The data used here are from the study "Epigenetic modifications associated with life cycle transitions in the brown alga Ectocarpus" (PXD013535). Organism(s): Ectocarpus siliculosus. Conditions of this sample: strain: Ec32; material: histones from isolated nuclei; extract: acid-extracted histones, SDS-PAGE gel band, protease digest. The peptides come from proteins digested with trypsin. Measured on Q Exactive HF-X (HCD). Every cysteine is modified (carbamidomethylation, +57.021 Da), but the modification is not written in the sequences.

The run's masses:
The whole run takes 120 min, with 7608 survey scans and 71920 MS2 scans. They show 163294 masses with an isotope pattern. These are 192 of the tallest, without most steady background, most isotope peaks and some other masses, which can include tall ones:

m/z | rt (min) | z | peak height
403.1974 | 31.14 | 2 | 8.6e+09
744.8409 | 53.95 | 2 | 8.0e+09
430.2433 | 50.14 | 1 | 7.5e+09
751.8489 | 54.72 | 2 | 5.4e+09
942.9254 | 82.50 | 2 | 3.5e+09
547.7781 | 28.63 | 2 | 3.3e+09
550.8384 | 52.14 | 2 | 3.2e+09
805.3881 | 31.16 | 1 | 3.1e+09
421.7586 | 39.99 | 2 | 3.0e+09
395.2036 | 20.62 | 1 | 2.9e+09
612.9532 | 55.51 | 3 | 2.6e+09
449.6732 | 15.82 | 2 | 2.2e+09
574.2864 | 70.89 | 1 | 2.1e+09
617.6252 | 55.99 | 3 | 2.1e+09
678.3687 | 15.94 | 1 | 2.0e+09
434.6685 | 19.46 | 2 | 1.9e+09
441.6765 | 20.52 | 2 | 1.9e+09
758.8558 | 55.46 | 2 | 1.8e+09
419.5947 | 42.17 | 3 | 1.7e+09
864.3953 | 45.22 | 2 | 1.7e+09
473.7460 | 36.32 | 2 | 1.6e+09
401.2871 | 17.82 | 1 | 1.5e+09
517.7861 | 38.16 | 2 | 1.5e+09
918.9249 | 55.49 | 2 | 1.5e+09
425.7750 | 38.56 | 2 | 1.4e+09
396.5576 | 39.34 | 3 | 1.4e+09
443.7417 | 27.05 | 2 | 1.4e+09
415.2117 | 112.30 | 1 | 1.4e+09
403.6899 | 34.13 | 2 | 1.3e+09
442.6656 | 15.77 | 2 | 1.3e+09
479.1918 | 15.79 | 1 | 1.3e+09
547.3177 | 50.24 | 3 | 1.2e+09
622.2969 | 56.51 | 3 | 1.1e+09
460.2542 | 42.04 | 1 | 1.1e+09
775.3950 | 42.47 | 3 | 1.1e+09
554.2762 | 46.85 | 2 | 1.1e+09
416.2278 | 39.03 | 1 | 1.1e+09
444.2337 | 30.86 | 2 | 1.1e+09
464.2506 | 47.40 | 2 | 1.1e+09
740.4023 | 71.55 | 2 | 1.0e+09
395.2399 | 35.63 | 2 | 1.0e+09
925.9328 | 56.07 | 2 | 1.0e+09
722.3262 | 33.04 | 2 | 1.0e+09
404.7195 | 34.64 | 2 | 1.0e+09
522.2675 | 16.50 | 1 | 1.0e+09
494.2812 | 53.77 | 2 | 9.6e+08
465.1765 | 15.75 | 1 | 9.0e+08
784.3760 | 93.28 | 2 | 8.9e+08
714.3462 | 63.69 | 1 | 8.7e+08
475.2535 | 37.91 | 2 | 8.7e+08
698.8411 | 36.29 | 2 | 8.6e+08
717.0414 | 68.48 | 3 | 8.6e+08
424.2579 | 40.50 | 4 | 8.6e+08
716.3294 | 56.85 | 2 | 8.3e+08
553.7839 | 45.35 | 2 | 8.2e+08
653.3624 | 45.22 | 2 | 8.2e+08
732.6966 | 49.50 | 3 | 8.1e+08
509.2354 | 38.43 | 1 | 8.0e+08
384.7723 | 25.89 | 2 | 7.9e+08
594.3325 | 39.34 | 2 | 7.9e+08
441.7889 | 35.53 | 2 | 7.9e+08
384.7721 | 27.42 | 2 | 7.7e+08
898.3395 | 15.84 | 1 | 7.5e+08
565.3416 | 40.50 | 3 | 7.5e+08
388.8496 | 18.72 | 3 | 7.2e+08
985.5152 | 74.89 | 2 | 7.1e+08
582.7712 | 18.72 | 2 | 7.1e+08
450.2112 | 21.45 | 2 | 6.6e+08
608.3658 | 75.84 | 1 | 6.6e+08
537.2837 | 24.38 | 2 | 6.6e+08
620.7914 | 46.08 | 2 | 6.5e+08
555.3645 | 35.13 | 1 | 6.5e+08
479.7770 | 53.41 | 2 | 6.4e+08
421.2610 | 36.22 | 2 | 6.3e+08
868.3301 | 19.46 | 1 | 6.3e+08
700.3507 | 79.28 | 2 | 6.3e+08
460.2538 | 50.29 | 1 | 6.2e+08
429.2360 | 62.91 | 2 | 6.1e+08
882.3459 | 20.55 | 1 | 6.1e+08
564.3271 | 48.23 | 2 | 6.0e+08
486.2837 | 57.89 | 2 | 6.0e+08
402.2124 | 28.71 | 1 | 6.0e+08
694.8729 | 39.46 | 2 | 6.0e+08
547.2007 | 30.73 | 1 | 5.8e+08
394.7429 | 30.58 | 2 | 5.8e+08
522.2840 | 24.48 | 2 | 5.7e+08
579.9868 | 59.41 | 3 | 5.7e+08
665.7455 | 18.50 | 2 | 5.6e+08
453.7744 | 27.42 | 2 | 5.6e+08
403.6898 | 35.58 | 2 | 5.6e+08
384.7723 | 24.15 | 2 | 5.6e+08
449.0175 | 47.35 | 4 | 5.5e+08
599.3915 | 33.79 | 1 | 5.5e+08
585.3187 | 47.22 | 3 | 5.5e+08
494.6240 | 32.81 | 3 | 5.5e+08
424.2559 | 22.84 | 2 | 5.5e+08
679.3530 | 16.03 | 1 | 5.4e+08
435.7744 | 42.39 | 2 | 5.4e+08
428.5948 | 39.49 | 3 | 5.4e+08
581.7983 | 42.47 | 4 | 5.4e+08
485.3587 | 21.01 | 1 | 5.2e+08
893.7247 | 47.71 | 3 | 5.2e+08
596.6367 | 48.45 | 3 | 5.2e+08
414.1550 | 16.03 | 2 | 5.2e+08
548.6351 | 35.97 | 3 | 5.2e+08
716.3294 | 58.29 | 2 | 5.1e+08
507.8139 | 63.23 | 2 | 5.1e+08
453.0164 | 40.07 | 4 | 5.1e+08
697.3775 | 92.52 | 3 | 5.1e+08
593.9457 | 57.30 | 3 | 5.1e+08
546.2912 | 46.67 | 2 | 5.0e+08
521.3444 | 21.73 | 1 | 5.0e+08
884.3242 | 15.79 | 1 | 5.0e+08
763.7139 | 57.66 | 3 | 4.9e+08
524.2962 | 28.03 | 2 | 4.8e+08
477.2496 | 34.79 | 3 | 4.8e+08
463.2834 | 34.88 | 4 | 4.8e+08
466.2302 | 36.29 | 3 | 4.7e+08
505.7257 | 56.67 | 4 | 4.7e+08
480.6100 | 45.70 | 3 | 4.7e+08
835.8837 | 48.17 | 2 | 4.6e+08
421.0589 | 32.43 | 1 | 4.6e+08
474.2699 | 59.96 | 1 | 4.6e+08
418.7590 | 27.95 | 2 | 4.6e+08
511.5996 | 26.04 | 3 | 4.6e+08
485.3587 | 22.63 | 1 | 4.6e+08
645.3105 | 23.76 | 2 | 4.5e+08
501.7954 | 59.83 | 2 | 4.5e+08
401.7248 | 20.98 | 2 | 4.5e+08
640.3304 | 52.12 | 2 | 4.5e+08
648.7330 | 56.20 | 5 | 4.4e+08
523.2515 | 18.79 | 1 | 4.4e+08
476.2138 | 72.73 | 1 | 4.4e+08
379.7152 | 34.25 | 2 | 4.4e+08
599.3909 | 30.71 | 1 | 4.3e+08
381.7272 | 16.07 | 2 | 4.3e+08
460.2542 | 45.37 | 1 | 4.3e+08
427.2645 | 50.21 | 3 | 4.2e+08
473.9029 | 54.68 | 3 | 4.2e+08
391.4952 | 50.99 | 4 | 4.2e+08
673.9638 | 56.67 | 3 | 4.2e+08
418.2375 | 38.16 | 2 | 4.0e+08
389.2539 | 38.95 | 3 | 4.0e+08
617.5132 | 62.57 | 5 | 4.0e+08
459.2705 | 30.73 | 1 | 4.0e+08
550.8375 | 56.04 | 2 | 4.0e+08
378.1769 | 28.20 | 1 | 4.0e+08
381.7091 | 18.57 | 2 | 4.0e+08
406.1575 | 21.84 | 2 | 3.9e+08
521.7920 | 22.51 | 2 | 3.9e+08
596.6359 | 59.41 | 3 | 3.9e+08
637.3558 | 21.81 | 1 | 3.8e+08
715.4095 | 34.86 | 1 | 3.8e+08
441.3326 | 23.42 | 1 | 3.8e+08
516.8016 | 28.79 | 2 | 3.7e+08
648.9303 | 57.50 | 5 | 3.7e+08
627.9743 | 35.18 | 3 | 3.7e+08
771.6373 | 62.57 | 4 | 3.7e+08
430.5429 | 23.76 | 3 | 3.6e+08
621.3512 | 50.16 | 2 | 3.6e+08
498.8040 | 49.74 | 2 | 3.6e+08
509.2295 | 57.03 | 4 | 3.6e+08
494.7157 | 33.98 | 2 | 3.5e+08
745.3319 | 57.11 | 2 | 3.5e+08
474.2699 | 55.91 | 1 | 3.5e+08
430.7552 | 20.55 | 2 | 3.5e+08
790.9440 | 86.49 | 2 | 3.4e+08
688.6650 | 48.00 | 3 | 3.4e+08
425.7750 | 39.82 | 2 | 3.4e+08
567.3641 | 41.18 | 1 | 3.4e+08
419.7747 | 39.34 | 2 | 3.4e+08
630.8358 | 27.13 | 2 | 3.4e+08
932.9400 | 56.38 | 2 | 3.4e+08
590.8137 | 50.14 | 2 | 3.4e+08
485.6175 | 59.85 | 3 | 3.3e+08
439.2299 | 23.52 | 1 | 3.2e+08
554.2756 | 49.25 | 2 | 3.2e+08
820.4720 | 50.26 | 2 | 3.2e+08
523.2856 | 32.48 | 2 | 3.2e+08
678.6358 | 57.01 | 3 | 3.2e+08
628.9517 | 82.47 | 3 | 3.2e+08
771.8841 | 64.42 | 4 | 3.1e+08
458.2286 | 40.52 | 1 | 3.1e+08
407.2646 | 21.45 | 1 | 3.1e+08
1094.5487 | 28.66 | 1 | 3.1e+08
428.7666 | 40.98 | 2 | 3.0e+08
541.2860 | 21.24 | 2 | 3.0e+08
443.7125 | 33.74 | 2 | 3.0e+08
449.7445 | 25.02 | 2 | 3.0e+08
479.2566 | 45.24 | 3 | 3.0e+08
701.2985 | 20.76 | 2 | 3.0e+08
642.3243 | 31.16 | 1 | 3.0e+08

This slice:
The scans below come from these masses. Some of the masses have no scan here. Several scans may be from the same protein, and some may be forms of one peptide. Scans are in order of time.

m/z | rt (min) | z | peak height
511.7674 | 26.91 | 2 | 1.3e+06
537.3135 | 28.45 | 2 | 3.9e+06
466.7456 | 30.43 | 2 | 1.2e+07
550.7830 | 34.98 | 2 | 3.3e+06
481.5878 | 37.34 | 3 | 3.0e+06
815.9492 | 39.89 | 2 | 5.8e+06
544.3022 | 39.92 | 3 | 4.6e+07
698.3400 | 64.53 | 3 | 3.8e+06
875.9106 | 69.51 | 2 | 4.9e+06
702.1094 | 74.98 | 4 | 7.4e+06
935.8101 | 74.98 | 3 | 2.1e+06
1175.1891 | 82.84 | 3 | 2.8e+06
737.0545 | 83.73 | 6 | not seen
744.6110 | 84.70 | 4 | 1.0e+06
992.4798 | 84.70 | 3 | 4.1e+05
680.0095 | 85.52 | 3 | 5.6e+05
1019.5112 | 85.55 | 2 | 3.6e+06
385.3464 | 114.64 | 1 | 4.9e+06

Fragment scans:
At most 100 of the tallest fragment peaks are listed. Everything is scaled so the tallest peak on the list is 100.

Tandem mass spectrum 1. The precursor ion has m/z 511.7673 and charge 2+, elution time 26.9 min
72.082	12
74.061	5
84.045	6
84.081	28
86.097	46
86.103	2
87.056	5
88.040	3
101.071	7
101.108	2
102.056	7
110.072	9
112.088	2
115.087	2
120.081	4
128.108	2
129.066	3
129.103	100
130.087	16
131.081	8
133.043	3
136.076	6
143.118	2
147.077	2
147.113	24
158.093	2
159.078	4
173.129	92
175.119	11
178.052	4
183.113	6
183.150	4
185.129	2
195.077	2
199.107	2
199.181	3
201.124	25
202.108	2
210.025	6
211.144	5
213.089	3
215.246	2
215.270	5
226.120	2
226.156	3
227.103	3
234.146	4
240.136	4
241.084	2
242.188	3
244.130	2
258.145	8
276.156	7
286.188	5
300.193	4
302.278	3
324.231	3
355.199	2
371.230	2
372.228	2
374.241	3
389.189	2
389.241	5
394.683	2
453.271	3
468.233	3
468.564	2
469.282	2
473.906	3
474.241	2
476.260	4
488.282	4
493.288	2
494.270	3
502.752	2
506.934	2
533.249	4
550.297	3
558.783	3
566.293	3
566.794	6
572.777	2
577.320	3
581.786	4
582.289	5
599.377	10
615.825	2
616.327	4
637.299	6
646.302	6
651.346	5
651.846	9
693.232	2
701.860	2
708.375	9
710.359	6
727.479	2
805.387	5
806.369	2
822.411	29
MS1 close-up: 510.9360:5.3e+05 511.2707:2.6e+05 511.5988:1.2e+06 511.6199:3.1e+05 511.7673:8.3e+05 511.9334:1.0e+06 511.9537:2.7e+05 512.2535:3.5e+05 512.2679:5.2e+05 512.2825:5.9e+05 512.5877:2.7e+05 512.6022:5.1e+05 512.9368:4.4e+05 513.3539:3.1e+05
Interpretation: TVNGYNGGIK, probability 99%
Source protein: Peptide-methionine (R)-S-oxide reductase (Esi_0075_0020, D7G6H6)
Marked peaks: V immonium at 72.082; a1 at 74.061; K-17 immonium at 84.081; L/I immonium at 86.097; N immonium at 87.056; K immonium at 101.108; y1-18 at 129.103; y1-17 at 130.087; Y immonium at 136.076; y1 at 147.113; a2 at 173.129; b2-18 at 183.113; b2 at 201.124; y2-18 at 242.188; y3-17 at 300.193; y4 at 374.241; y5 at 488.282; y6 at 651.346; y7 at 708.375; y8-17 at 805.387; y8 at 822.411

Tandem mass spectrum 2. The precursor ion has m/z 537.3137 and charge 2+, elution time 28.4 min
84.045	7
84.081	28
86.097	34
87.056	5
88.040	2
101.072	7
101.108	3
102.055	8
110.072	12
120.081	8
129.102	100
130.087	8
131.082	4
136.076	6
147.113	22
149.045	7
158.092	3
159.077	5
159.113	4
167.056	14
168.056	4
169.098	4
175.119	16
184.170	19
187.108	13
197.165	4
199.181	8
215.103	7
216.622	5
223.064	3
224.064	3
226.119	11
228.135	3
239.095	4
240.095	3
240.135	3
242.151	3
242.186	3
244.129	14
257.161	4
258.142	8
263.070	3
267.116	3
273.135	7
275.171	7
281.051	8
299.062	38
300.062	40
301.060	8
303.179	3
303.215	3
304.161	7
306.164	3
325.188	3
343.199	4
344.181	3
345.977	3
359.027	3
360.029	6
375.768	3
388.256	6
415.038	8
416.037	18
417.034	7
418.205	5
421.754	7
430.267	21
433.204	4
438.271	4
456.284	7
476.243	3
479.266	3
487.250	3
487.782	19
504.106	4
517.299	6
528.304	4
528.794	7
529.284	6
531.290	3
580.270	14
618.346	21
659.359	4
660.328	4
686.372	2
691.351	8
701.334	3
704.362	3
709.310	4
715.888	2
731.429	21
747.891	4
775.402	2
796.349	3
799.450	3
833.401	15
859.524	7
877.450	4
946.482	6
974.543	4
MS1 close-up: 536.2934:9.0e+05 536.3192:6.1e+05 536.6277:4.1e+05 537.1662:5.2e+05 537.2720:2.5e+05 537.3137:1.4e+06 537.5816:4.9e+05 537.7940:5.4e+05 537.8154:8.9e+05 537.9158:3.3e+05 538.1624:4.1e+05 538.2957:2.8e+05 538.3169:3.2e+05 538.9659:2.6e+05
Interpretation: VDKLTELQK, probability 99%
Source protein: Peptide-methionine (R)-S-oxide reductase (Esi_0075_0020, D7G6H6)
Marked peaks: E-18 immonium at 84.045; K-17 immonium at 84.081; L/I immonium at 86.097; D immonium at 88.040; Q immonium at 101.072; K immonium at 101.108; E immonium at 102.055; y1-18 at 129.102; y1-17 at 130.087; y1 at 147.113; a2 at 187.108; b2 at 215.103; y2-18 at 257.161; y2-17 at 258.142; y2 at 275.171; b3-18 at 325.188; b3 at 343.199; internal-LTE at 344.181; y3 at 388.256; y7-17^2+ at 421.754; y7^2+ at 430.267; b4-18 at 438.271; b4 at 456.284; y8-17^2+ at 479.266; y8^2+ at 487.782; y4 at 517.299; precursor-18^2+ at 528.304; y5 at 618.346; b6 at 686.372; y6 at 731.429; b7 at 799.450; y7 at 859.524; y8 at 974.543

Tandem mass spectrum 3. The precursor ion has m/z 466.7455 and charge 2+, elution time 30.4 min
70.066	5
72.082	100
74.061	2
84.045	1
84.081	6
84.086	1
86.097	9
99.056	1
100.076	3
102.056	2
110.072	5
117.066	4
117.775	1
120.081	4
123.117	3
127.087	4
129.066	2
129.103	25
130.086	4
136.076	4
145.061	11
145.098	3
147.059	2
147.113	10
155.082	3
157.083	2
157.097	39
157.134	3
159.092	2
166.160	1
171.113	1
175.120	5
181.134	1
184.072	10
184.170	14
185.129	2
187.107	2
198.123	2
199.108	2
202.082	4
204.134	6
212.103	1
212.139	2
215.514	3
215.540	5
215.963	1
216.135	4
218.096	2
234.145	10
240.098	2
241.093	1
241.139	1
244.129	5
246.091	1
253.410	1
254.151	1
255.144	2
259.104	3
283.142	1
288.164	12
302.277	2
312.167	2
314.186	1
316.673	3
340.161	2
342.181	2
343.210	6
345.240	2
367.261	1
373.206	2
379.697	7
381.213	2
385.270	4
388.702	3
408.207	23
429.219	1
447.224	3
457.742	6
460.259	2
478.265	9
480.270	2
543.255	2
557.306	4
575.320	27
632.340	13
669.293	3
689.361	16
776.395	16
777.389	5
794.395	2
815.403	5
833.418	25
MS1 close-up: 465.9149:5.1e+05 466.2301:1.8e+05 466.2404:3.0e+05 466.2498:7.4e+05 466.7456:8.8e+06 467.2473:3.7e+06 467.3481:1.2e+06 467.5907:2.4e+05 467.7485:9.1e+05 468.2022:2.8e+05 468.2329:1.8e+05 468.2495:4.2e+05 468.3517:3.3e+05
Interpretation: VGSGGPPFSK, probability 99%
Source protein: Peptide-methionine (R)-S-oxide reductase (Esi_0075_0020, D7G6H6)
Marked peaks: P immonium at 70.066; V immonium at 72.082; K-17 immonium at 84.081; internal-GS-28 at 117.066; F immonium at 120.081; internal-GP-28 at 127.087; a2 at 129.103; y1-17 at 130.086; internal-GS at 145.061; y1 at 147.113; internal-GP at 155.082; b2 at 157.097; internal-GSG-18 at 184.072; internal-GSG at 202.082; internal-GGP at 212.103; a3 at 216.135; y2 at 234.145; b3 at 244.129; internal-GSGG at 259.104; b4-18 at 283.142; y5^2+ at 288.164; y6^2+ at 316.673; b5-18 at 340.161; internal-PPF at 342.181; y8-18^2+ at 379.697; y3 at 381.213; y8^2+ at 388.702; y9-18^2+ at 408.207; precursor-18^2+ at 457.742; y4-18 at 460.259; y4 at 478.265; y5-18 at 557.306; y5 at 575.320; y6 at 632.340; y7 at 689.361; y8 at 776.395; y9-18 at 815.403; y9 at 833.418

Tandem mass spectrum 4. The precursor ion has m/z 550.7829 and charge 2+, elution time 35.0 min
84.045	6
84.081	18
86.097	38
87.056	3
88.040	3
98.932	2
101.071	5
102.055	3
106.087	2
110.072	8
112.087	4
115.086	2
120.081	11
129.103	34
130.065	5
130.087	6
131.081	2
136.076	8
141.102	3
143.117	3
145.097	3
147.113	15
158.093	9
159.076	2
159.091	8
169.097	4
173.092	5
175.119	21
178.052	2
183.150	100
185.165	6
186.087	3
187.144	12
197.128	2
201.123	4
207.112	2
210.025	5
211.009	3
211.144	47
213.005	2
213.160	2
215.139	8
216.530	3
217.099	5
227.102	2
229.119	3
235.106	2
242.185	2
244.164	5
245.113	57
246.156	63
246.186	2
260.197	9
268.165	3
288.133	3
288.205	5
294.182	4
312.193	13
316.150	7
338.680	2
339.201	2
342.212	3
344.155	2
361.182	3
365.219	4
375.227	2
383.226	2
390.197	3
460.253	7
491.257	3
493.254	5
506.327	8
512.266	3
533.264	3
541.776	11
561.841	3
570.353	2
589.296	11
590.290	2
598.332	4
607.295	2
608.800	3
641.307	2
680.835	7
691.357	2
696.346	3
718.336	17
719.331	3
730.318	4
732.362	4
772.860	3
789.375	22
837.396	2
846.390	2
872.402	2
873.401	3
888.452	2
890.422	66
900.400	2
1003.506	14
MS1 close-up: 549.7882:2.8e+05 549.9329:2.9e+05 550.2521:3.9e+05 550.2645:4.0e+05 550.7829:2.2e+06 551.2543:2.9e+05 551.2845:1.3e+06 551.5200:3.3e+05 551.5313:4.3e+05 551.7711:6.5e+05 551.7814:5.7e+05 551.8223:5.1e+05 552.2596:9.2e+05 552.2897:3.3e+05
Interpretation: PLTAEEVDAR, probability 99%
Source protein: Peptide-methionine (R)-S-oxide reductase (Esi_0075_0020, D7G6H6)
Marked peaks: E-18 immonium at 84.045; L/I immonium at 86.097; D immonium at 88.040; E immonium at 102.055; R-17 immonium at 112.087; internal-TA-28 at 145.097; y1-17 at 158.093; internal-TA at 173.092; y1 at 175.119; a2 at 183.150; internal-LT-28 at 187.144; internal-LT-18 at 197.128; internal-EV-28 at 201.123; b2 at 211.144; internal-LT at 215.139; internal-EV at 229.119; y2 at 246.156; b3-18 at 294.182; b3 at 312.193; y3-17 at 344.155; y3 at 361.182; b4-18 at 365.219; b4 at 383.226; y4 at 460.253; y9-18^2+ at 493.254; b5 at 512.266; precursor-18^2+ at 541.776; y5 at 589.296; b6 at 641.307; y6 at 718.336; y7 at 789.375; b8-18 at 837.396; y8-18 at 872.402; y8-17 at 873.401; y8 at 890.422; y9 at 1003.506

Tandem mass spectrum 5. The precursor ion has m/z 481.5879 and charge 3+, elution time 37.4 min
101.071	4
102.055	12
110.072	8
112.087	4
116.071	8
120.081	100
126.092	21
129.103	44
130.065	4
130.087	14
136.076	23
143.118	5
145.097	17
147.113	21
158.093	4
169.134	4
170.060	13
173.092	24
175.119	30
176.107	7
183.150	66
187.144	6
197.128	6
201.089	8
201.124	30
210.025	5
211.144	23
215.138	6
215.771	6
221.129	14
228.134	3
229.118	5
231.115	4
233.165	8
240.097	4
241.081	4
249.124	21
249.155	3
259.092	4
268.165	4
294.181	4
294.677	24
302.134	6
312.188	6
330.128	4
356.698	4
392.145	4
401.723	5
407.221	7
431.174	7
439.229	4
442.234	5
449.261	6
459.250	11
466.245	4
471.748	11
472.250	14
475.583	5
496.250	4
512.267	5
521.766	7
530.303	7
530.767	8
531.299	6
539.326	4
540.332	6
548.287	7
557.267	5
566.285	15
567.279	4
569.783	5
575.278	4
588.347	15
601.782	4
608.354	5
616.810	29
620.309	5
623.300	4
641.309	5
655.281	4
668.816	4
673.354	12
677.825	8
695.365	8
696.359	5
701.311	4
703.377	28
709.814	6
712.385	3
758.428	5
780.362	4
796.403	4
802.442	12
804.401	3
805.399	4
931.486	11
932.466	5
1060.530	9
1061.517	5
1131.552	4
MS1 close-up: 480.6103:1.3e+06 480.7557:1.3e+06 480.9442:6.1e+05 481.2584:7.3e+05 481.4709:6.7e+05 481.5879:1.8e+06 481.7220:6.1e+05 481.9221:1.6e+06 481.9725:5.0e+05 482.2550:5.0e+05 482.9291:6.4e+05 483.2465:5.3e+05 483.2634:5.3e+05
Against scan 4, this peptide measures about 342.19 Da heavier. The peaks in common include that scan's b2, b3, b5 and b6. Moved by the same mass: scan 4's y2 to 588.347 (y5 here), y3 to 703.377 (y6 here), y4 to 802.442 (y7 here), y5 to 931.486 (y8 here), y6 to 1060.530 (y9 here).
Interpretation: PLTAEEVDARVDK, probability 99%
Source protein: Peptide-methionine (R)-S-oxide reductase (Esi_0075_0020, D7G6H6)
Marked peaks: E immonium at 102.055; R-17 immonium at 112.087; y1-18 at 129.103; y1-17 at 130.087; y1 at 147.113; a2 at 183.150; b2 at 211.144; b3-18 at 294.181; y5^2+ at 294.677; internal-TAE at 302.134; b3 at 312.188; internal-AEE at 330.128; y7^2+ at 401.723; internal-TAEE at 431.174; y8^2+ at 466.245; precursor-18^3+ at 475.583; b5 at 512.267; y9-18^2+ at 521.766; y9^2+ at 530.767; y10^2+ at 566.285; y5 at 588.347; y11^2+ at 616.810; b6-18 at 623.300; b6 at 641.309; y12^2+ at 673.354; y6 at 703.377; y7 at 802.442; y8 at 931.486; y9 at 1060.530

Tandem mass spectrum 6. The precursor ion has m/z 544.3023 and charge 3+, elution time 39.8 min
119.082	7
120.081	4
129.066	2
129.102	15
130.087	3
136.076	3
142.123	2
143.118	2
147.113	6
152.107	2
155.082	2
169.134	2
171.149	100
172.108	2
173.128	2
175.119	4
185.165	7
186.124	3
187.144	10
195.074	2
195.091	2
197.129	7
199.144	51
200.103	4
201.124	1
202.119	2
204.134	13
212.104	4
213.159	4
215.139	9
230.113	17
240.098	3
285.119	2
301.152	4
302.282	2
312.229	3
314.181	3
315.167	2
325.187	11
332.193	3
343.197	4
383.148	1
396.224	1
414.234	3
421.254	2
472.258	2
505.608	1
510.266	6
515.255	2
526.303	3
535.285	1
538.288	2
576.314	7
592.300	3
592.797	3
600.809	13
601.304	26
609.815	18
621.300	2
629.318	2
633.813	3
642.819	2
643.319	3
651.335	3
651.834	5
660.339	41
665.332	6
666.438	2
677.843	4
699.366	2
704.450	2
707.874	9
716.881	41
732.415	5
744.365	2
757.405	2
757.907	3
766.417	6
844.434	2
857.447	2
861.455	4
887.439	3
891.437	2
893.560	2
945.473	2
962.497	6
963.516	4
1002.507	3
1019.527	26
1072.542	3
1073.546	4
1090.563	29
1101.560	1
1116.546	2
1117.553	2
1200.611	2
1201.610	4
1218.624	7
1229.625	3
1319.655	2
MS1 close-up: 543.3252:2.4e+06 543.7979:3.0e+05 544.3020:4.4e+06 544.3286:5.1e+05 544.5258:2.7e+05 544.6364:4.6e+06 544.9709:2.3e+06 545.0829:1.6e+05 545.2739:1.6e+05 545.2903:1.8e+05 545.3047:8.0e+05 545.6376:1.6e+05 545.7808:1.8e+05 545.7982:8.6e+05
Interpretation: VVLTQAGTERPFQGK, probability 99%
Source protein: Peptide-methionine (R)-S-oxide reductase (Esi_0075_0020, D7G6H6)
Marked peaks: F immonium at 120.081; internal-AG at 129.066; y1-18 at 129.102; y1-17 at 130.087; y1 at 147.113; a2 at 171.149; internal-QA-28 at 172.108; internal-VL-28 at 185.165; y2-18 at 186.124; internal-LT-28 at 187.144; internal-LT-18 at 197.129; b2 at 199.144; internal-QA at 200.103; internal-TQ-28 at 202.119; y2 at 204.134; internal-TQ-18 at 212.104; internal-VL at 213.159; internal-LT at 215.139; internal-TQ at 230.113; internal-TQA at 301.152; b3 at 312.229; y3-18 at 314.181; y3-17 at 315.167; internal-LTQ-18 at 325.187; y3 at 332.193; internal-LTQ at 343.197; internal-LTQA at 414.234; y9^2+ at 510.266; y5 at 576.314; y11-18^2+ at 600.809; y11-17^2+ at 601.304; y11^2+ at 609.815; y12-18^2+ at 651.335; y12-18^2+ 13C at 651.834; y12^2+ at 660.339; y13-18^2+ at 707.874; y13^2+ at 716.881; y6 at 732.415; y14-18^2+ at 757.405; y14-17^2+ at 757.907; y14^2+ at 766.417; y7-17 at 844.434; y7 at 861.455; y8-17 at 945.473; y8 at 962.497; y9-17 at 1002.507; y9 at 1019.527; y10-17 at 1073.546; y10 at 1090.563; y11-18 at 1200.611; y11 at 1218.624

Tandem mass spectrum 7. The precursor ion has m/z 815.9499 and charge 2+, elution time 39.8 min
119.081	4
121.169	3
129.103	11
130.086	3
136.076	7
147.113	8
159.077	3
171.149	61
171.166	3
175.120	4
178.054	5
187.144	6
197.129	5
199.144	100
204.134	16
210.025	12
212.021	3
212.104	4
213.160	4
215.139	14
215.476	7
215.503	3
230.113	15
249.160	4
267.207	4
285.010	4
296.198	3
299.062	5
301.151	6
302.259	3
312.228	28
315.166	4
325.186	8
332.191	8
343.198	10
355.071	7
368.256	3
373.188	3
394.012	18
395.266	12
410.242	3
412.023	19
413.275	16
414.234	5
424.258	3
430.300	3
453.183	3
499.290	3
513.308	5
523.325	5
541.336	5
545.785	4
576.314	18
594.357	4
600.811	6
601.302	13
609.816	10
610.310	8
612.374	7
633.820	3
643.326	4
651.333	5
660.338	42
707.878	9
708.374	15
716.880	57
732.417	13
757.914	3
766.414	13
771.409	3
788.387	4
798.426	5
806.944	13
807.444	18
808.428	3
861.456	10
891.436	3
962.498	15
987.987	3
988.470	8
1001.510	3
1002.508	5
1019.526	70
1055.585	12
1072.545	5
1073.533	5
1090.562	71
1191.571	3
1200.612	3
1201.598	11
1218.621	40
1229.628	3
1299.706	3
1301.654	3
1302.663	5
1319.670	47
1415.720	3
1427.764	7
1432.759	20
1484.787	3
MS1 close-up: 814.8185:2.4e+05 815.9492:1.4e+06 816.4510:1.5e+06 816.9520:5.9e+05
The same neutral mass as scan 6, at another charge and at about the same time. The peaks in common include that scan's y8, y9, y10, y11, y11^2+, y12^2+, y13^2+ and y14^2+.
Interpretation: VVLTQAGTERPFQGK, probability 99%
Source protein: Peptide-methionine (R)-S-oxide reductase (Esi_0075_0020, D7G6H6)
Marked peaks: y1-18 at 129.103; y1-17 at 130.086; y1 at 147.113; internal-GT at 159.077; a2 at 171.149; internal-LT-28 at 187.144; internal-LT-18 at 197.129; b2 at 199.144; y2 at 204.134; internal-TQ-18 at 212.104; internal-VL at 213.160; internal-LT at 215.139; internal-TQ at 230.113; internal-TQA at 301.151; b3 at 312.228; y3-17 at 315.166; internal-LTQ-18 at 325.186; y3 at 332.191; internal-LTQ at 343.198; internal-PFQ at 373.188; b4-18 at 395.266; b4 at 413.275; internal-LTQA at 414.234; b5-18 at 523.325; b5 at 541.336; y10^2+ at 545.785; y5 at 576.314; b6-18 at 594.357; y11-18^2+ at 600.811; y11-17^2+ at 601.302; y11^2+ at 609.816; b6 at 612.374; y12-18^2+ at 651.333; y12^2+ at 660.338; y13-18^2+ at 707.878; y13-17^2+ at 708.374; y13^2+ at 716.880; y6 at 732.417; y14^2+ at 766.414; precursor-18^2+ at 806.944; precursor-18^2+ 13C at 807.444; y7 at 861.456; y8 at 962.498; y9-18 at 1001.510; y9-17 at 1002.508; y9 at 1019.526; b10 at 1055.585; y10-18 at 1072.545; y10-17 at 1073.533; y10 at 1090.562; y11-18 at 1200.612; y11-17 at 1201.598; y11 at 1218.621; b12 at 1299.706; y12-18 at 1301.654; y12 at 1319.670; y13-17 at 1415.720; b13 at 1427.764; y13 at 1432.759; b14 at 1484.787

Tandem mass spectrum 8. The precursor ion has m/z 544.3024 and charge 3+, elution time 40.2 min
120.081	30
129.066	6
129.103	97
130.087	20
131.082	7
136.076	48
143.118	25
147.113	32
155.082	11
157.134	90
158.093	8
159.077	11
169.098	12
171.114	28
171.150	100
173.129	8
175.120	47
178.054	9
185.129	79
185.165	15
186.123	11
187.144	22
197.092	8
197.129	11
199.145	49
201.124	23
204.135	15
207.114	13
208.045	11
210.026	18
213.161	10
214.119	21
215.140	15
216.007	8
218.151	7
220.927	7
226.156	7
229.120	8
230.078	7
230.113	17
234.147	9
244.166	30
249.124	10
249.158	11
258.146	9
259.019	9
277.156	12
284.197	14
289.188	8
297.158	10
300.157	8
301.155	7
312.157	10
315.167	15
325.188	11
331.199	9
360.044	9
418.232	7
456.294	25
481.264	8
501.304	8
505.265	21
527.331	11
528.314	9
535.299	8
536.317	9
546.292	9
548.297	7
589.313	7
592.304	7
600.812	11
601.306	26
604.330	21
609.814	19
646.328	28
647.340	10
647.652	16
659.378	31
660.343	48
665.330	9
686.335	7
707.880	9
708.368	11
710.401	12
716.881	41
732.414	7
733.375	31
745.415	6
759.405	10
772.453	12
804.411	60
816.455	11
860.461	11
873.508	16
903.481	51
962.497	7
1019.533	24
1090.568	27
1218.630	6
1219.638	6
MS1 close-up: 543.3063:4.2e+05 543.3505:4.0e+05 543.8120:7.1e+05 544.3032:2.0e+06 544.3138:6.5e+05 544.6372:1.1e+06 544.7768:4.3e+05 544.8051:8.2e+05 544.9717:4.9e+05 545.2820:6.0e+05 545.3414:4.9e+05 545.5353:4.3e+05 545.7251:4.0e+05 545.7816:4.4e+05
Same neutral mass as scan 7, at another charge and at about the same time. Shared peaks include scan 7's y6, y8, y9, y10, y11, y11^2+, y12^2+ and y13^2+.
Interpretation: VVLTQAGTERPFQGK, probability 99%
Source protein: Peptide-methionine (R)-S-oxide reductase (Esi_0075_0020, D7G6H6)
Marked peaks: F immonium at 120.081; y1-18 at 129.103; y1-17 at 130.087; y1 at 147.113; a2 at 171.150; y2-18 at 186.123; b2 at 199.145; y2 at 204.135; internal-AGT at 230.113; y3-17 at 315.167; y11-18^2+ at 600.812; y11-17^2+ at 601.306; y11^2+ at 609.814; y12^2+ at 660.343; y13-18^2+ at 707.880; y13-17^2+ at 708.368; y13^2+ at 716.881; y6 at 732.414; y8 at 962.497; y9 at 1019.533; y10 at 1090.568; y11 at 1218.630; y11 13C at 1219.638

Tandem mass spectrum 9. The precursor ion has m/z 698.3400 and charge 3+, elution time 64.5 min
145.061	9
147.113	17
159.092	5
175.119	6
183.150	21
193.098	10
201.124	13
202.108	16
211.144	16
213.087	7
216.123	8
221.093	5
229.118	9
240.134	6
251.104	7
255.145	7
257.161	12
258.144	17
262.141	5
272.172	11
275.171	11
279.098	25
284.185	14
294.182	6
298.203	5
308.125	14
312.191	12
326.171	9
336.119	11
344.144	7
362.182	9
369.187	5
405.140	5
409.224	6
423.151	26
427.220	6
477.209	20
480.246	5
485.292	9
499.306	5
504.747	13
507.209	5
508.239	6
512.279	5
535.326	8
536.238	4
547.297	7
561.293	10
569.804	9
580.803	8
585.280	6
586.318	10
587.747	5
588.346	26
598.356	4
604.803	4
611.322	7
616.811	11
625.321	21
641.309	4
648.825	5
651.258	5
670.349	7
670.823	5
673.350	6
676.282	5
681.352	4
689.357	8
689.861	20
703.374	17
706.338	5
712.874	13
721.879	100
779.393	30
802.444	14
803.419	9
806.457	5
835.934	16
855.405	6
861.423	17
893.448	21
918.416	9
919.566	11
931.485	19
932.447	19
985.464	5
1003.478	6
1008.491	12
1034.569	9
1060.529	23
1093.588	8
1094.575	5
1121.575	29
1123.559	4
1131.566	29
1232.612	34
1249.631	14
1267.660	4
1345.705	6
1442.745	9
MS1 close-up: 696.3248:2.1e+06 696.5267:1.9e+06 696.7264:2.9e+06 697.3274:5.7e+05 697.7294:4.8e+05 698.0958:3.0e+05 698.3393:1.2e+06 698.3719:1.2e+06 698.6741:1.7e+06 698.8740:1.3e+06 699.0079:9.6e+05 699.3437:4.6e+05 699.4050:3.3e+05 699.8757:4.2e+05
Against scan 5, this peptide measures about 650.26 Da heavier. Shared peaks include scan 5's y1, y5, y6, y7, y8, y9, y11^2+ and y12^2+.
Interpretation: SGYDLDPLTAEEVDARVDK, probability 99%
Source protein: Peptide-methionine (R)-S-oxide reductase (Esi_0075_0020, D7G6H6)
Marked peaks: b2 at 145.061; y1 at 147.113; internal-PL-28 at 183.150; internal-GY-28 at 193.098; internal-DL-28 at 201.124; internal-PL at 211.144; internal-DP at 213.087; internal-GY at 221.093; internal-DL at 229.118; internal-YD-28 at 251.104; y2 at 262.141; internal-YD at 279.098; internal-PLT-18 at 294.182; b3 at 308.125; internal-PLT at 312.191; internal-LDP at 326.171; internal-GYD at 336.119; internal-DLD at 344.144; b4-18 at 405.140; b4 at 423.151; internal-DPLT at 427.220; internal-YDLD at 507.209; a5 at 508.239; b5 at 536.238; y5 at 588.346; y11^2+ at 616.811; b6 at 651.258; y12^2+ at 673.350; y6 at 703.374; y13-18^2+ at 712.874; y13^2+ at 721.879; y14^2+ at 779.393; y7 at 802.444; y15^2+ at 835.934; y16^2+ at 893.448; y8 at 931.485; y9 at 1060.529; y10 at 1131.566; y11 at 1232.612; y12 at 1345.705; y13 at 1442.745

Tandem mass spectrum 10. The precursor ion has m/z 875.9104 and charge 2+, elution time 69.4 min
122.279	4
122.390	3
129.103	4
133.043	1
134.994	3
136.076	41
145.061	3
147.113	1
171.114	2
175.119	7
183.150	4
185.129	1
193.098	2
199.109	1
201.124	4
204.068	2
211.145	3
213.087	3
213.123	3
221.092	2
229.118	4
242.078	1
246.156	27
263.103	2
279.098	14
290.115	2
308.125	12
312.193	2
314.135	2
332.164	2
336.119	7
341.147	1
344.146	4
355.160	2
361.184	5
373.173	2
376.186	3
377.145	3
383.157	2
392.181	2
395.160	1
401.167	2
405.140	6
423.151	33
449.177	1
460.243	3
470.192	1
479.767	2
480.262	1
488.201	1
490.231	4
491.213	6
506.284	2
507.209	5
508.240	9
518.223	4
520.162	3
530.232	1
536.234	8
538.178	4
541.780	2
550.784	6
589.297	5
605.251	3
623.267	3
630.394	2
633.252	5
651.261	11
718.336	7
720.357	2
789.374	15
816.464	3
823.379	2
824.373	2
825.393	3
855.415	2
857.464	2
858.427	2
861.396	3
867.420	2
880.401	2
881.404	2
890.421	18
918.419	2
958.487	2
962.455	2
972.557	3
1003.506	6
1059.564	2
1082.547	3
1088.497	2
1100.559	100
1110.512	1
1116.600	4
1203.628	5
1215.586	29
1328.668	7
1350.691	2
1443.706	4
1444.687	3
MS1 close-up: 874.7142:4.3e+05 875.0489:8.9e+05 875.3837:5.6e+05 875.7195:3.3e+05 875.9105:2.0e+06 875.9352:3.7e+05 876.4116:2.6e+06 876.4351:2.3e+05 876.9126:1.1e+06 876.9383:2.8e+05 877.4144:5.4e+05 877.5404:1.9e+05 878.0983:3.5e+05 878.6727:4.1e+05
Relative to scan 9, the neutral mass is about 342.19 Da lighter. Recurring here: that scan's b2, b3, b4, b5 and b6. Shifted by that mass: scan 9's y5 to 246.156 (y2 here), y6 to 361.184 (y3 here), y8 to 589.297 (y5 here), y9 to 718.336 (y6 here), y10 to 789.374 (y7 here).
Interpretation: SGYDLDPLTAEEVDAR, probability 99%
Source protein: Peptide-methionine (R)-S-oxide reductase (Esi_0075_0020, D7G6H6)
Marked peaks: Y immonium at 136.076; b2 at 145.061; y1 at 175.119; internal-PL-28 at 183.150; internal-GY-28 at 193.098; internal-DL-28 at 201.124; internal-PL at 211.145; internal-DP at 213.087; internal-GY at 221.092; internal-DL at 229.118; y2 at 246.156; internal-YD at 279.098; b3-18 at 290.115; b3 at 308.125; internal-PLT at 312.193; internal-GYD at 336.119; internal-DLD at 344.146; y3 at 361.184; internal-YDL at 392.181; b4-18 at 405.140; b4 at 423.151; internal-YDLD at 507.209; a5 at 508.240; b5-18 at 518.223; b5 at 536.234; y10-18^2+ at 541.780; y10^2+ at 550.784; y5 at 589.297; a6 at 623.267; b6-18 at 633.252; b6 at 651.261; y6 at 718.336; y7 at 789.374; b8 at 861.396; y8 at 890.421; b9 at 962.455; y9 at 1003.506; y10-18 at 1082.547; y10 at 1100.559; y11 at 1215.586; y12 at 1328.668; y13 at 1443.706

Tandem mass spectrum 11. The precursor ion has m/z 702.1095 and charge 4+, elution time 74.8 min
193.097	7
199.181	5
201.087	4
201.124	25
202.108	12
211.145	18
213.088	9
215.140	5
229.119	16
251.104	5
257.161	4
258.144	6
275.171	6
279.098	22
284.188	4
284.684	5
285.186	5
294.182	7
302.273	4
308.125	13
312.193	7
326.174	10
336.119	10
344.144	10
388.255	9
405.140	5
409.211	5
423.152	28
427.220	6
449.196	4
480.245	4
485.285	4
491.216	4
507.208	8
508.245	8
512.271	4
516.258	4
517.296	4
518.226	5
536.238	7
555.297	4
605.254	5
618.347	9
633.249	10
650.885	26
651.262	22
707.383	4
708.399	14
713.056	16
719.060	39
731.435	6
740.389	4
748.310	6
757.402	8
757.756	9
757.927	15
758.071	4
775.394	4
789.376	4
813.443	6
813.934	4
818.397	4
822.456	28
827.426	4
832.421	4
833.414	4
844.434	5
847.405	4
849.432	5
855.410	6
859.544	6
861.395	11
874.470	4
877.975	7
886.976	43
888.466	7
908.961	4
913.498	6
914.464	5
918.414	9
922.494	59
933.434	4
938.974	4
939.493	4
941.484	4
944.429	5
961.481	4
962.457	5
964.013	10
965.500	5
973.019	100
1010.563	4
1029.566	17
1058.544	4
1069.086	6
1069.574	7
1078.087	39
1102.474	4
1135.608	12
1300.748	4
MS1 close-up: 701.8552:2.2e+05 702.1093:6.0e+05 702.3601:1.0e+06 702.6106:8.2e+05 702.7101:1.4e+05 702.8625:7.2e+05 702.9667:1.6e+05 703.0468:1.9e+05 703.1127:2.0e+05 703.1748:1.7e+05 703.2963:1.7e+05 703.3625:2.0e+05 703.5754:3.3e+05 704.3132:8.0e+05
Against scan 9, the neutral mass is about 712.41 Da heavier. Shared peaks include that scan's b3, b4, b5 and b6. Shifted by that mass, divided by the ion's charge: scan 9's y5 to 1300.748 (y11 here), y11^2+ to 973.019 (y17^2+ here), y12^2+ to 1029.566 (y18^2+ here), y13^2+ to 1078.087 (y19^2+ here), y14^2+ to 1135.608 (y20^2+ here).
Interpretation: SGYDLDPLTAEEVDARVDKLTELQK, probability 99%
Source protein: Peptide-methionine (R)-S-oxide reductase (Esi_0075_0020, D7G6H6)
Marked peaks: internal-AE at 201.087; internal-DL-28 at 201.124; internal-PL at 211.145; internal-DP at 213.088; internal-LT at 215.140; internal-DL at 229.119; internal-YD-28 at 251.104; y2-18 at 257.161; y2-17 at 258.144; y2 at 275.171; internal-YD at 279.098; internal-PLT-18 at 294.182; b3 at 308.125; internal-PLT at 312.193; internal-LDP at 326.174; internal-GYD at 336.119; internal-DLD at 344.144; y3 at 388.255; b4-18 at 405.140; b4 at 423.152; internal-DPLT at 427.220; internal-YDLD at 507.208; a5 at 508.245; internal-PLTAE at 512.271; y4 at 517.296; b5-18 at 518.226; b5 at 536.238; y5 at 618.347; b6-18 at 633.249; y11^2+ at 650.885; b6 at 651.262; y12^2+ at 708.399; y19^3+ at 719.060; y6 at 731.435; b7 at 748.310; y20^3+ at 757.402; y13^2+ at 757.927; y14-18^2+ at 813.443; y14-17^2+ at 813.934; y14^2+ at 822.456; b23^3+ at 844.434; b8 at 861.395; y15-18^2+ at 877.975; y15^2+ at 886.976; y16-18^2+ at 913.498; y16^2+ at 922.494; b9-18 at 944.429; b9 at 962.457; y17-18^2+ at 964.013; y17^2+ at 973.019; y18^2+ at 1029.566; y19-18^2+ at 1069.086; y19-17^2+ at 1069.574; y19^2+ at 1078.087; y20^2+ at 1135.608; y11 at 1300.748

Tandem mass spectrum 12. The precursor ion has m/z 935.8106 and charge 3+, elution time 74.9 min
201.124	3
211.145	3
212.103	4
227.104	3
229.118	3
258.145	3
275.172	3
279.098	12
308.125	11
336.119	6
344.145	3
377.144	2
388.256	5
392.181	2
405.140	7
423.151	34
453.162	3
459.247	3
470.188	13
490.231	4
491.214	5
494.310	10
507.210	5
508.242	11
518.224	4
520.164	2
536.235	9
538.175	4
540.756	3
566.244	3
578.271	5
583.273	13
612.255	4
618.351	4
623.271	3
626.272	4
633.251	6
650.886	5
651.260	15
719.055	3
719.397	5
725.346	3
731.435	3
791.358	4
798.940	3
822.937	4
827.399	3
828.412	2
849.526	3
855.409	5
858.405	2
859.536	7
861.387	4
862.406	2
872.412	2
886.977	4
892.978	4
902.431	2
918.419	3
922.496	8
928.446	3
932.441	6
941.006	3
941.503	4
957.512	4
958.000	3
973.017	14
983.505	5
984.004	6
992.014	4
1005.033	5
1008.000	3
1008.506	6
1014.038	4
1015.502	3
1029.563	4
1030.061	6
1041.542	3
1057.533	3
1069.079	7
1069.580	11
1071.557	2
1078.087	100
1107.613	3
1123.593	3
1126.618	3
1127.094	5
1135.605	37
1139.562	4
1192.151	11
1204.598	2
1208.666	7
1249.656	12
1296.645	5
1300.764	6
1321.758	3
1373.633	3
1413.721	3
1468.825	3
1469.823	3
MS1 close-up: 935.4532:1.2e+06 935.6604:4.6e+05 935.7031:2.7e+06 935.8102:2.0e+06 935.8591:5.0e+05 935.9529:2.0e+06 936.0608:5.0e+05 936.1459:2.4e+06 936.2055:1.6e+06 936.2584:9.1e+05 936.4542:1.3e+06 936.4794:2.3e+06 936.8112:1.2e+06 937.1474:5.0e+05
Same neutral mass as scan 11, in a different charge state and at about the same time. Shared peaks include that scan's y11, y11^2+, y15^2+, y16^2+, y17^2+, y18^2+, y19^2+ and y20^2+.
Interpretation: SGYDLDPLTAEEVDARVDKLTELQK, probability 99%
Source protein: Peptide-methionine (R)-S-oxide reductase (Esi_0075_0020, D7G6H6)
Marked peaks: internal-DL-28 at 201.124; internal-PL at 211.145; internal-DL at 229.118; y2-17 at 258.145; y2 at 275.172; internal-YD at 279.098; b3 at 308.125; internal-GYD at 336.119; internal-DLD at 344.145; y3 at 388.256; internal-YDL at 392.181; b4-18 at 405.140; b4 at 423.151; internal-YDLD at 507.210; a5 at 508.242; b5-18 at 518.224; b5 at 536.235; y5 at 618.351; a6 at 623.271; b6-18 at 633.251; y11^2+ at 650.886; b6 at 651.260; y6 at 731.435; b16-17^2+ at 858.405; y7 at 859.536; y15^2+ at 886.977; y16^2+ at 922.496; y17^2+ at 973.017; y18^2+ at 1029.563; y18^2+ 13C at 1030.061; y19-18^2+ at 1069.079; y19-17^2+ at 1069.580; y19^2+ at 1078.087; y20-17^2+ at 1127.094; y20^2+ at 1135.605; y21^2+ at 1192.151; y22^2+ at 1249.656; y11 at 1300.764

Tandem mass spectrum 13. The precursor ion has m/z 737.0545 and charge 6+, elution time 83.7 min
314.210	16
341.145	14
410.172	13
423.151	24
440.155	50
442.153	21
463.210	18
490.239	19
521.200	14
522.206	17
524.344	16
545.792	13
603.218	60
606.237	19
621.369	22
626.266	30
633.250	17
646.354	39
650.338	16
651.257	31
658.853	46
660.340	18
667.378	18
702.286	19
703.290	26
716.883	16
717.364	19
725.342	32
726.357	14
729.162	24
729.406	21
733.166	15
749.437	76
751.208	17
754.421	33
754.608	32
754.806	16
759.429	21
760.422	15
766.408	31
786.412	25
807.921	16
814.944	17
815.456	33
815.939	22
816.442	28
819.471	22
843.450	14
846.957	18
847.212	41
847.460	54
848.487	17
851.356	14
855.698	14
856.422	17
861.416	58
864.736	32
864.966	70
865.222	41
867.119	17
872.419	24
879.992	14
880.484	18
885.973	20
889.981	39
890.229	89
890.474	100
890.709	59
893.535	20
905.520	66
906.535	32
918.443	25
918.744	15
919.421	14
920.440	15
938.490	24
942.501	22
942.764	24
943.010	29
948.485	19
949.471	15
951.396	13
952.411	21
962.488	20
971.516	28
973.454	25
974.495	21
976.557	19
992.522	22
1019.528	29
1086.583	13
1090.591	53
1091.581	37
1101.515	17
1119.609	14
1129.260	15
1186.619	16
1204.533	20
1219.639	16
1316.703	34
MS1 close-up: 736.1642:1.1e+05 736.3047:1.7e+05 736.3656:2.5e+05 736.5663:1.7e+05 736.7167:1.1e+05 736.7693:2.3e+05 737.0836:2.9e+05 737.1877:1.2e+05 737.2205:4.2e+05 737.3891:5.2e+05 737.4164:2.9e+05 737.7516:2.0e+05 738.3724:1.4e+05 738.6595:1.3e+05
Against scan 8, the neutral mass is about 2786.40 Da heavier. The peaks in common include that scan's y8, y9, y12^2+ and y13^2+.
Interpretation: SGYDLDPLTAEEVDARVDKLTELQKVVLTQAGTERPFQGK, probability 90%
Source protein: Peptide-methionine (R)-S-oxide reductase (Esi_0075_0020, D7G6H6)
Marked peaks: b4 at 423.151; y10^2+ at 545.792; b6-18 at 633.250; b6 at 651.257; y12^2+ at 660.340; y18^3+ at 667.378; y13^2+ at 716.883; y14^2+ at 766.408; y15^2+ at 815.939; y15^2+ 13C at 816.442; y7-18 at 843.450; y16^2+ at 879.992; y8 at 962.488; y9 at 1019.528
Likely interfering peptide: LLSPILGAQPENAGVQTFVVR/3 at m/z 737.08, with b5 at 524.344; y5 at 621.369; b9 at 893.535; y8 at 905.520; y9 at 976.557; y10 at 1090.591; y11 at 1219.639

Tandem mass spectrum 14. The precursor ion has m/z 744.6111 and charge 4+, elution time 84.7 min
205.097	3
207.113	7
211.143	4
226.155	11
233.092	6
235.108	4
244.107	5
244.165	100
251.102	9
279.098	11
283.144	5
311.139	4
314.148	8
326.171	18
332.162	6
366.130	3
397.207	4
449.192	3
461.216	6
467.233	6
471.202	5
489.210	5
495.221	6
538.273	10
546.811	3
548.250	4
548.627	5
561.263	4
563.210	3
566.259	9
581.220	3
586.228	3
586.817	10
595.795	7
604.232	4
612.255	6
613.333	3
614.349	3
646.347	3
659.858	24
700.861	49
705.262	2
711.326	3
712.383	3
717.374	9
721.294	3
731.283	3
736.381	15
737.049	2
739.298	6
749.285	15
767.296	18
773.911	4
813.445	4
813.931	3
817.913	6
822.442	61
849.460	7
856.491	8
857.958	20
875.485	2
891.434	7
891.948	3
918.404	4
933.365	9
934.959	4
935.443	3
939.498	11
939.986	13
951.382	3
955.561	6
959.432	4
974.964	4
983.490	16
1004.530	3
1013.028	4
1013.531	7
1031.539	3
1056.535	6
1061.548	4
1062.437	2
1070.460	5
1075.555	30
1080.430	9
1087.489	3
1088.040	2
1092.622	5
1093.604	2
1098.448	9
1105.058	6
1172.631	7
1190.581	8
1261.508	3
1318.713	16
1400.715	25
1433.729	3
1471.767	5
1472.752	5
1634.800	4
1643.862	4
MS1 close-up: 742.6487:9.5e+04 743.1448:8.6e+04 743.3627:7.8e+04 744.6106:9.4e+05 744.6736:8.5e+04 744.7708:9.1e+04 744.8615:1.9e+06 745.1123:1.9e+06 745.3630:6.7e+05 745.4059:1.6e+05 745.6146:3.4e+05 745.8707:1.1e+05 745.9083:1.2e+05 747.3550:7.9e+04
Interpretation: YDSGTGWPSFYAPIDPEHVIERVDPK, probability 99%
Source protein: Peptide-methionine (R)-S-oxide reductase (Esi_0075_0020, D7G6H6)
Marked peaks: internal-SF-28 at 207.113; internal-PI at 211.143; y2-18 at 226.155; internal-SF at 235.108; internal-GW at 244.107; y2 at 244.165; a2 at 251.102; b2 at 279.098; internal-FY-28 at 283.144; internal-FY at 311.139; internal-PSF-18 at 314.148; internal-PID at 326.171; internal-PSF at 332.162; b3 at 366.130; internal-APID at 397.207; internal-PSFY at 495.221; y9^2+ at 546.811; y14^3+ at 548.627; b6-18 at 563.210; internal-PSFYA at 566.259; b6 at 581.220; y11^2+ at 659.858; y12^2+ at 717.374; y19^3+ at 737.049; b7-18 at 749.285; b7 at 767.296; y13^2+ at 773.911; y14-18^2+ at 813.445; y14-17^2+ at 813.931; y14^2+ at 822.442; y15-17^2+ at 849.460; y7 at 856.491; y15^2+ at 857.958; b9-18 at 933.365; y16^2+ at 939.498; b9 at 951.382; y8 at 955.561; y17-17^2+ at 1004.530; y17^2+ at 1013.028; y17^2+ 13C at 1013.531; y18^2+ at 1056.535; a10 at 1070.460; b10-18 at 1080.430; y9 at 1092.622; b10 at 1098.448; y19^2+ at 1105.058; b11 at 1261.508; y11 at 1318.713; y12 at 1433.729; y14 at 1643.862

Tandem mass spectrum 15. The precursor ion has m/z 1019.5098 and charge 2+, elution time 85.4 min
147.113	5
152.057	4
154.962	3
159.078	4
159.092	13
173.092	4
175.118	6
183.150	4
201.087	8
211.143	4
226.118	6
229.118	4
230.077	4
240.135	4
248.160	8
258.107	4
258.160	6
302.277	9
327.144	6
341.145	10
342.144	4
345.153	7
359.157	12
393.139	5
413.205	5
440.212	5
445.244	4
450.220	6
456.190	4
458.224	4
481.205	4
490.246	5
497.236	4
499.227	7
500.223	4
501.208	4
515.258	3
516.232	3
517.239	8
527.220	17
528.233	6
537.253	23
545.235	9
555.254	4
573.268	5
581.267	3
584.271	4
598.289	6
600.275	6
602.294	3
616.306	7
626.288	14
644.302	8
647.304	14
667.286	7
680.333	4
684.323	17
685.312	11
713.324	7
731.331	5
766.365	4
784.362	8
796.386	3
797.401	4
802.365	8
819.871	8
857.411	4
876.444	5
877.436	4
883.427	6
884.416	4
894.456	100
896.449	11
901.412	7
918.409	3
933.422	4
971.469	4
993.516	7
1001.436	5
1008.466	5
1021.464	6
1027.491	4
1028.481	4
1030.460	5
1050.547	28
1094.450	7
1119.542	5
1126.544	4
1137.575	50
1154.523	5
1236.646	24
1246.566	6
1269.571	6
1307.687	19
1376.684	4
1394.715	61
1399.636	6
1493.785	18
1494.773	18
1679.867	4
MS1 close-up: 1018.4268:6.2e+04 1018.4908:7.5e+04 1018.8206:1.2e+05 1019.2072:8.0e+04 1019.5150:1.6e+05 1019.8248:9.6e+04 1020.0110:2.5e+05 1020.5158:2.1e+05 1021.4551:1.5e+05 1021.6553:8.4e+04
Interpretation: AEGTWVSAVSGVPLFSSDTK, probability 99%
Source protein: Peptide-methionine (R)-S-oxide reductase (Esi_0075_0020, D7G6H6)
Marked peaks: y1 at 147.113; internal-GT at 159.078; W immonium at 159.092; a2 at 173.092; internal-PL-28 at 183.150; b2 at 201.087; internal-PL at 211.143; y2 at 248.160; b3 at 258.107; internal-GTW-18 at 327.144; b4-18 at 341.145; internal-GTW at 345.153; b4 at 359.157; internal-PLFS at 445.244; y4 at 450.220; a5 at 517.239; b5-18 at 527.220; y5 at 537.253; b5 at 545.235; a6 at 616.306; b6-18 at 626.288; b6 at 644.302; internal-PLFSSD at 647.304; y6-17 at 667.286; y6 at 684.323; b7-18 at 713.324; b7 at 731.331; b8-18 at 784.362; y7 at 797.401; b8 at 802.365; y8-18 at 876.444; y8-17 at 877.436; b9-18 at 883.427; y8 at 894.456; y9 at 993.516; b11-18 at 1027.491; y10 at 1050.547; b12-18 at 1126.544; y11 at 1137.575; y12 at 1236.646; y13 at 1307.687; y14-18 at 1376.684; y14 at 1394.715; y15 at 1493.785; y16 at 1679.867

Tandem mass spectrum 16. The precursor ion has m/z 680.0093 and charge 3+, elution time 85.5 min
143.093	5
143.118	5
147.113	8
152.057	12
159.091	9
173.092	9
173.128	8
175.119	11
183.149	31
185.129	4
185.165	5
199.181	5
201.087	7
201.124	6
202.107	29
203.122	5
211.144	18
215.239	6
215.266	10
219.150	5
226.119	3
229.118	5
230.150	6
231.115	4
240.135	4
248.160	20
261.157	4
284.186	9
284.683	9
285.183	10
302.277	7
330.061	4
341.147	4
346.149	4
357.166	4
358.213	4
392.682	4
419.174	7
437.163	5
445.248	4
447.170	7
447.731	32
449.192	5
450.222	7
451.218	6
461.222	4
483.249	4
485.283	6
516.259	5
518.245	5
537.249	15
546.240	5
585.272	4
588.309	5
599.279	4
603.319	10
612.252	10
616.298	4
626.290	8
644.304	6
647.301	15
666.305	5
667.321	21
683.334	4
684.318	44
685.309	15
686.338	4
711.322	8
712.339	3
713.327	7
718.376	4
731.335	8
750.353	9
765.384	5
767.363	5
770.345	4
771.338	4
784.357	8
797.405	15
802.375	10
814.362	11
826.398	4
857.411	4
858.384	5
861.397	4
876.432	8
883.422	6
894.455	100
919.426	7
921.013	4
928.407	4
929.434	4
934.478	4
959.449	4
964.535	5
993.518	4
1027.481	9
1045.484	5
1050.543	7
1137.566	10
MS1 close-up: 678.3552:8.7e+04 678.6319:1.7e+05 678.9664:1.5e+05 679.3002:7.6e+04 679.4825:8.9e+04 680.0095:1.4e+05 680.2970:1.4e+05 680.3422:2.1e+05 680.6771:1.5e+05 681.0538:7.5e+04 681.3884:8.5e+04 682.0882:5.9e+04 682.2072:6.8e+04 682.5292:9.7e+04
Same neutral mass as scan 15, in a different charge state and at about the same time. Recurring here: that scan's y4, y5, y6, y7, y8, y9, y10 and y11.
Interpretation: AEGTWVSAVSGVPLFSSDTK, probability 99%
Source protein: Peptide-methionine (R)-S-oxide reductase (Esi_0075_0020, D7G6H6)
Marked peaks: y1 at 147.113; W immonium at 159.091; a2 at 173.092; internal-PL-28 at 183.149; b2 at 201.087; internal-PL at 211.144; y2-18 at 230.150; y2 at 248.160; b4-18 at 341.147; internal-PLF at 358.213; internal-FSSD at 437.163; y8^2+ at 447.731; y4 at 450.222; y5 at 537.249; b6-18 at 626.290; b6 at 644.304; internal-PLFSSD at 647.301; y6-18 at 666.305; y6 at 684.318; b7-18 at 713.327; b7 at 731.335; b8-18 at 784.357; y7 at 797.405; b8 at 802.375; b9-18 at 883.422; y8 at 894.455; y9 at 993.518; b11-18 at 1027.481; b11 at 1045.484; y10 at 1050.543; y11 at 1137.566

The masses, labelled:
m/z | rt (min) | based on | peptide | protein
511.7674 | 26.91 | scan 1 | TVNGYNGGIK | Peptide-methionine (R)-S-oxide reductase (D7G6H6)
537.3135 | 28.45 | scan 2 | VDKLTELQK | Peptide-methionine (R)-S-oxide reductase (D7G6H6)
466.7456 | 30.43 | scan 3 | VGSGGPPFSK | Peptide-methionine (R)-S-oxide reductase (D7G6H6)
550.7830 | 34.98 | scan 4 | PLTAEEVDAR | Peptide-methionine (R)-S-oxide reductase (D7G6H6)
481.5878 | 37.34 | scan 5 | PLTAEEVDARVDK | Peptide-methionine (R)-S-oxide reductase (D7G6H6)
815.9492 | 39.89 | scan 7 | VVLTQAGTERPFQGK | Peptide-methionine (R)-S-oxide reductase (D7G6H6)
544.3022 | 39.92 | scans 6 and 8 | VVLTQAGTERPFQGK | Peptide-methionine (R)-S-oxide reductase (D7G6H6)
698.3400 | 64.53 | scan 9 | SGYDLDPLTAEEVDARVDK | Peptide-methionine (R)-S-oxide reductase (D7G6H6)
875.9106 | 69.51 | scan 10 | SGYDLDPLTAEEVDAR | Peptide-methionine (R)-S-oxide reductase (D7G6H6)
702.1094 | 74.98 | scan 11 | SGYDLDPLTAEEVDARVDKLTELQK | Peptide-methionine (R)-S-oxide reductase (D7G6H6)
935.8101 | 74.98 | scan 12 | SGYDLDPLTAEEVDARVDKLTELQK | Peptide-methionine (R)-S-oxide reductase (D7G6H6)
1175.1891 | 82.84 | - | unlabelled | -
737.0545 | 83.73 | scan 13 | SGYDLDPLTAEEVDARVDKLTELQKVVLTQAGTERPFQGK | Peptide-methionine (R)-S-oxide reductase (D7G6H6)
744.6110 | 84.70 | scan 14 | YDSGTGWPSFYAPIDPEHVIERVDPK | Peptide-methionine (R)-S-oxide reductase (D7G6H6)
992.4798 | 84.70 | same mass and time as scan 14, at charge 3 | YDSGTGWPSFYAPIDPEHVIERVDPK | Peptide-methionine (R)-S-oxide reductase (D7G6H6)
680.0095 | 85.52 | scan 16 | AEGTWVSAVSGVPLFSSDTK | Peptide-methionine (R)-S-oxide reductase (D7G6H6)
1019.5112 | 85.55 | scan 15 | AEGTWVSAVSGVPLFSSDTK | Peptide-methionine (R)-S-oxide reductase (D7G6H6)
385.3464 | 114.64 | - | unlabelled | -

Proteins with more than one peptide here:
- Scans 1, 2, 3, 4, 5, 6, 7, 8, 9, 10, 11, 12, 13, 14, 15 and 16: 12 peptides of Peptide-methionine (R)-S-oxide reductase (Esi_0075_0020, D7G6H6). These scans cover residues 80-185 of its 247 residues.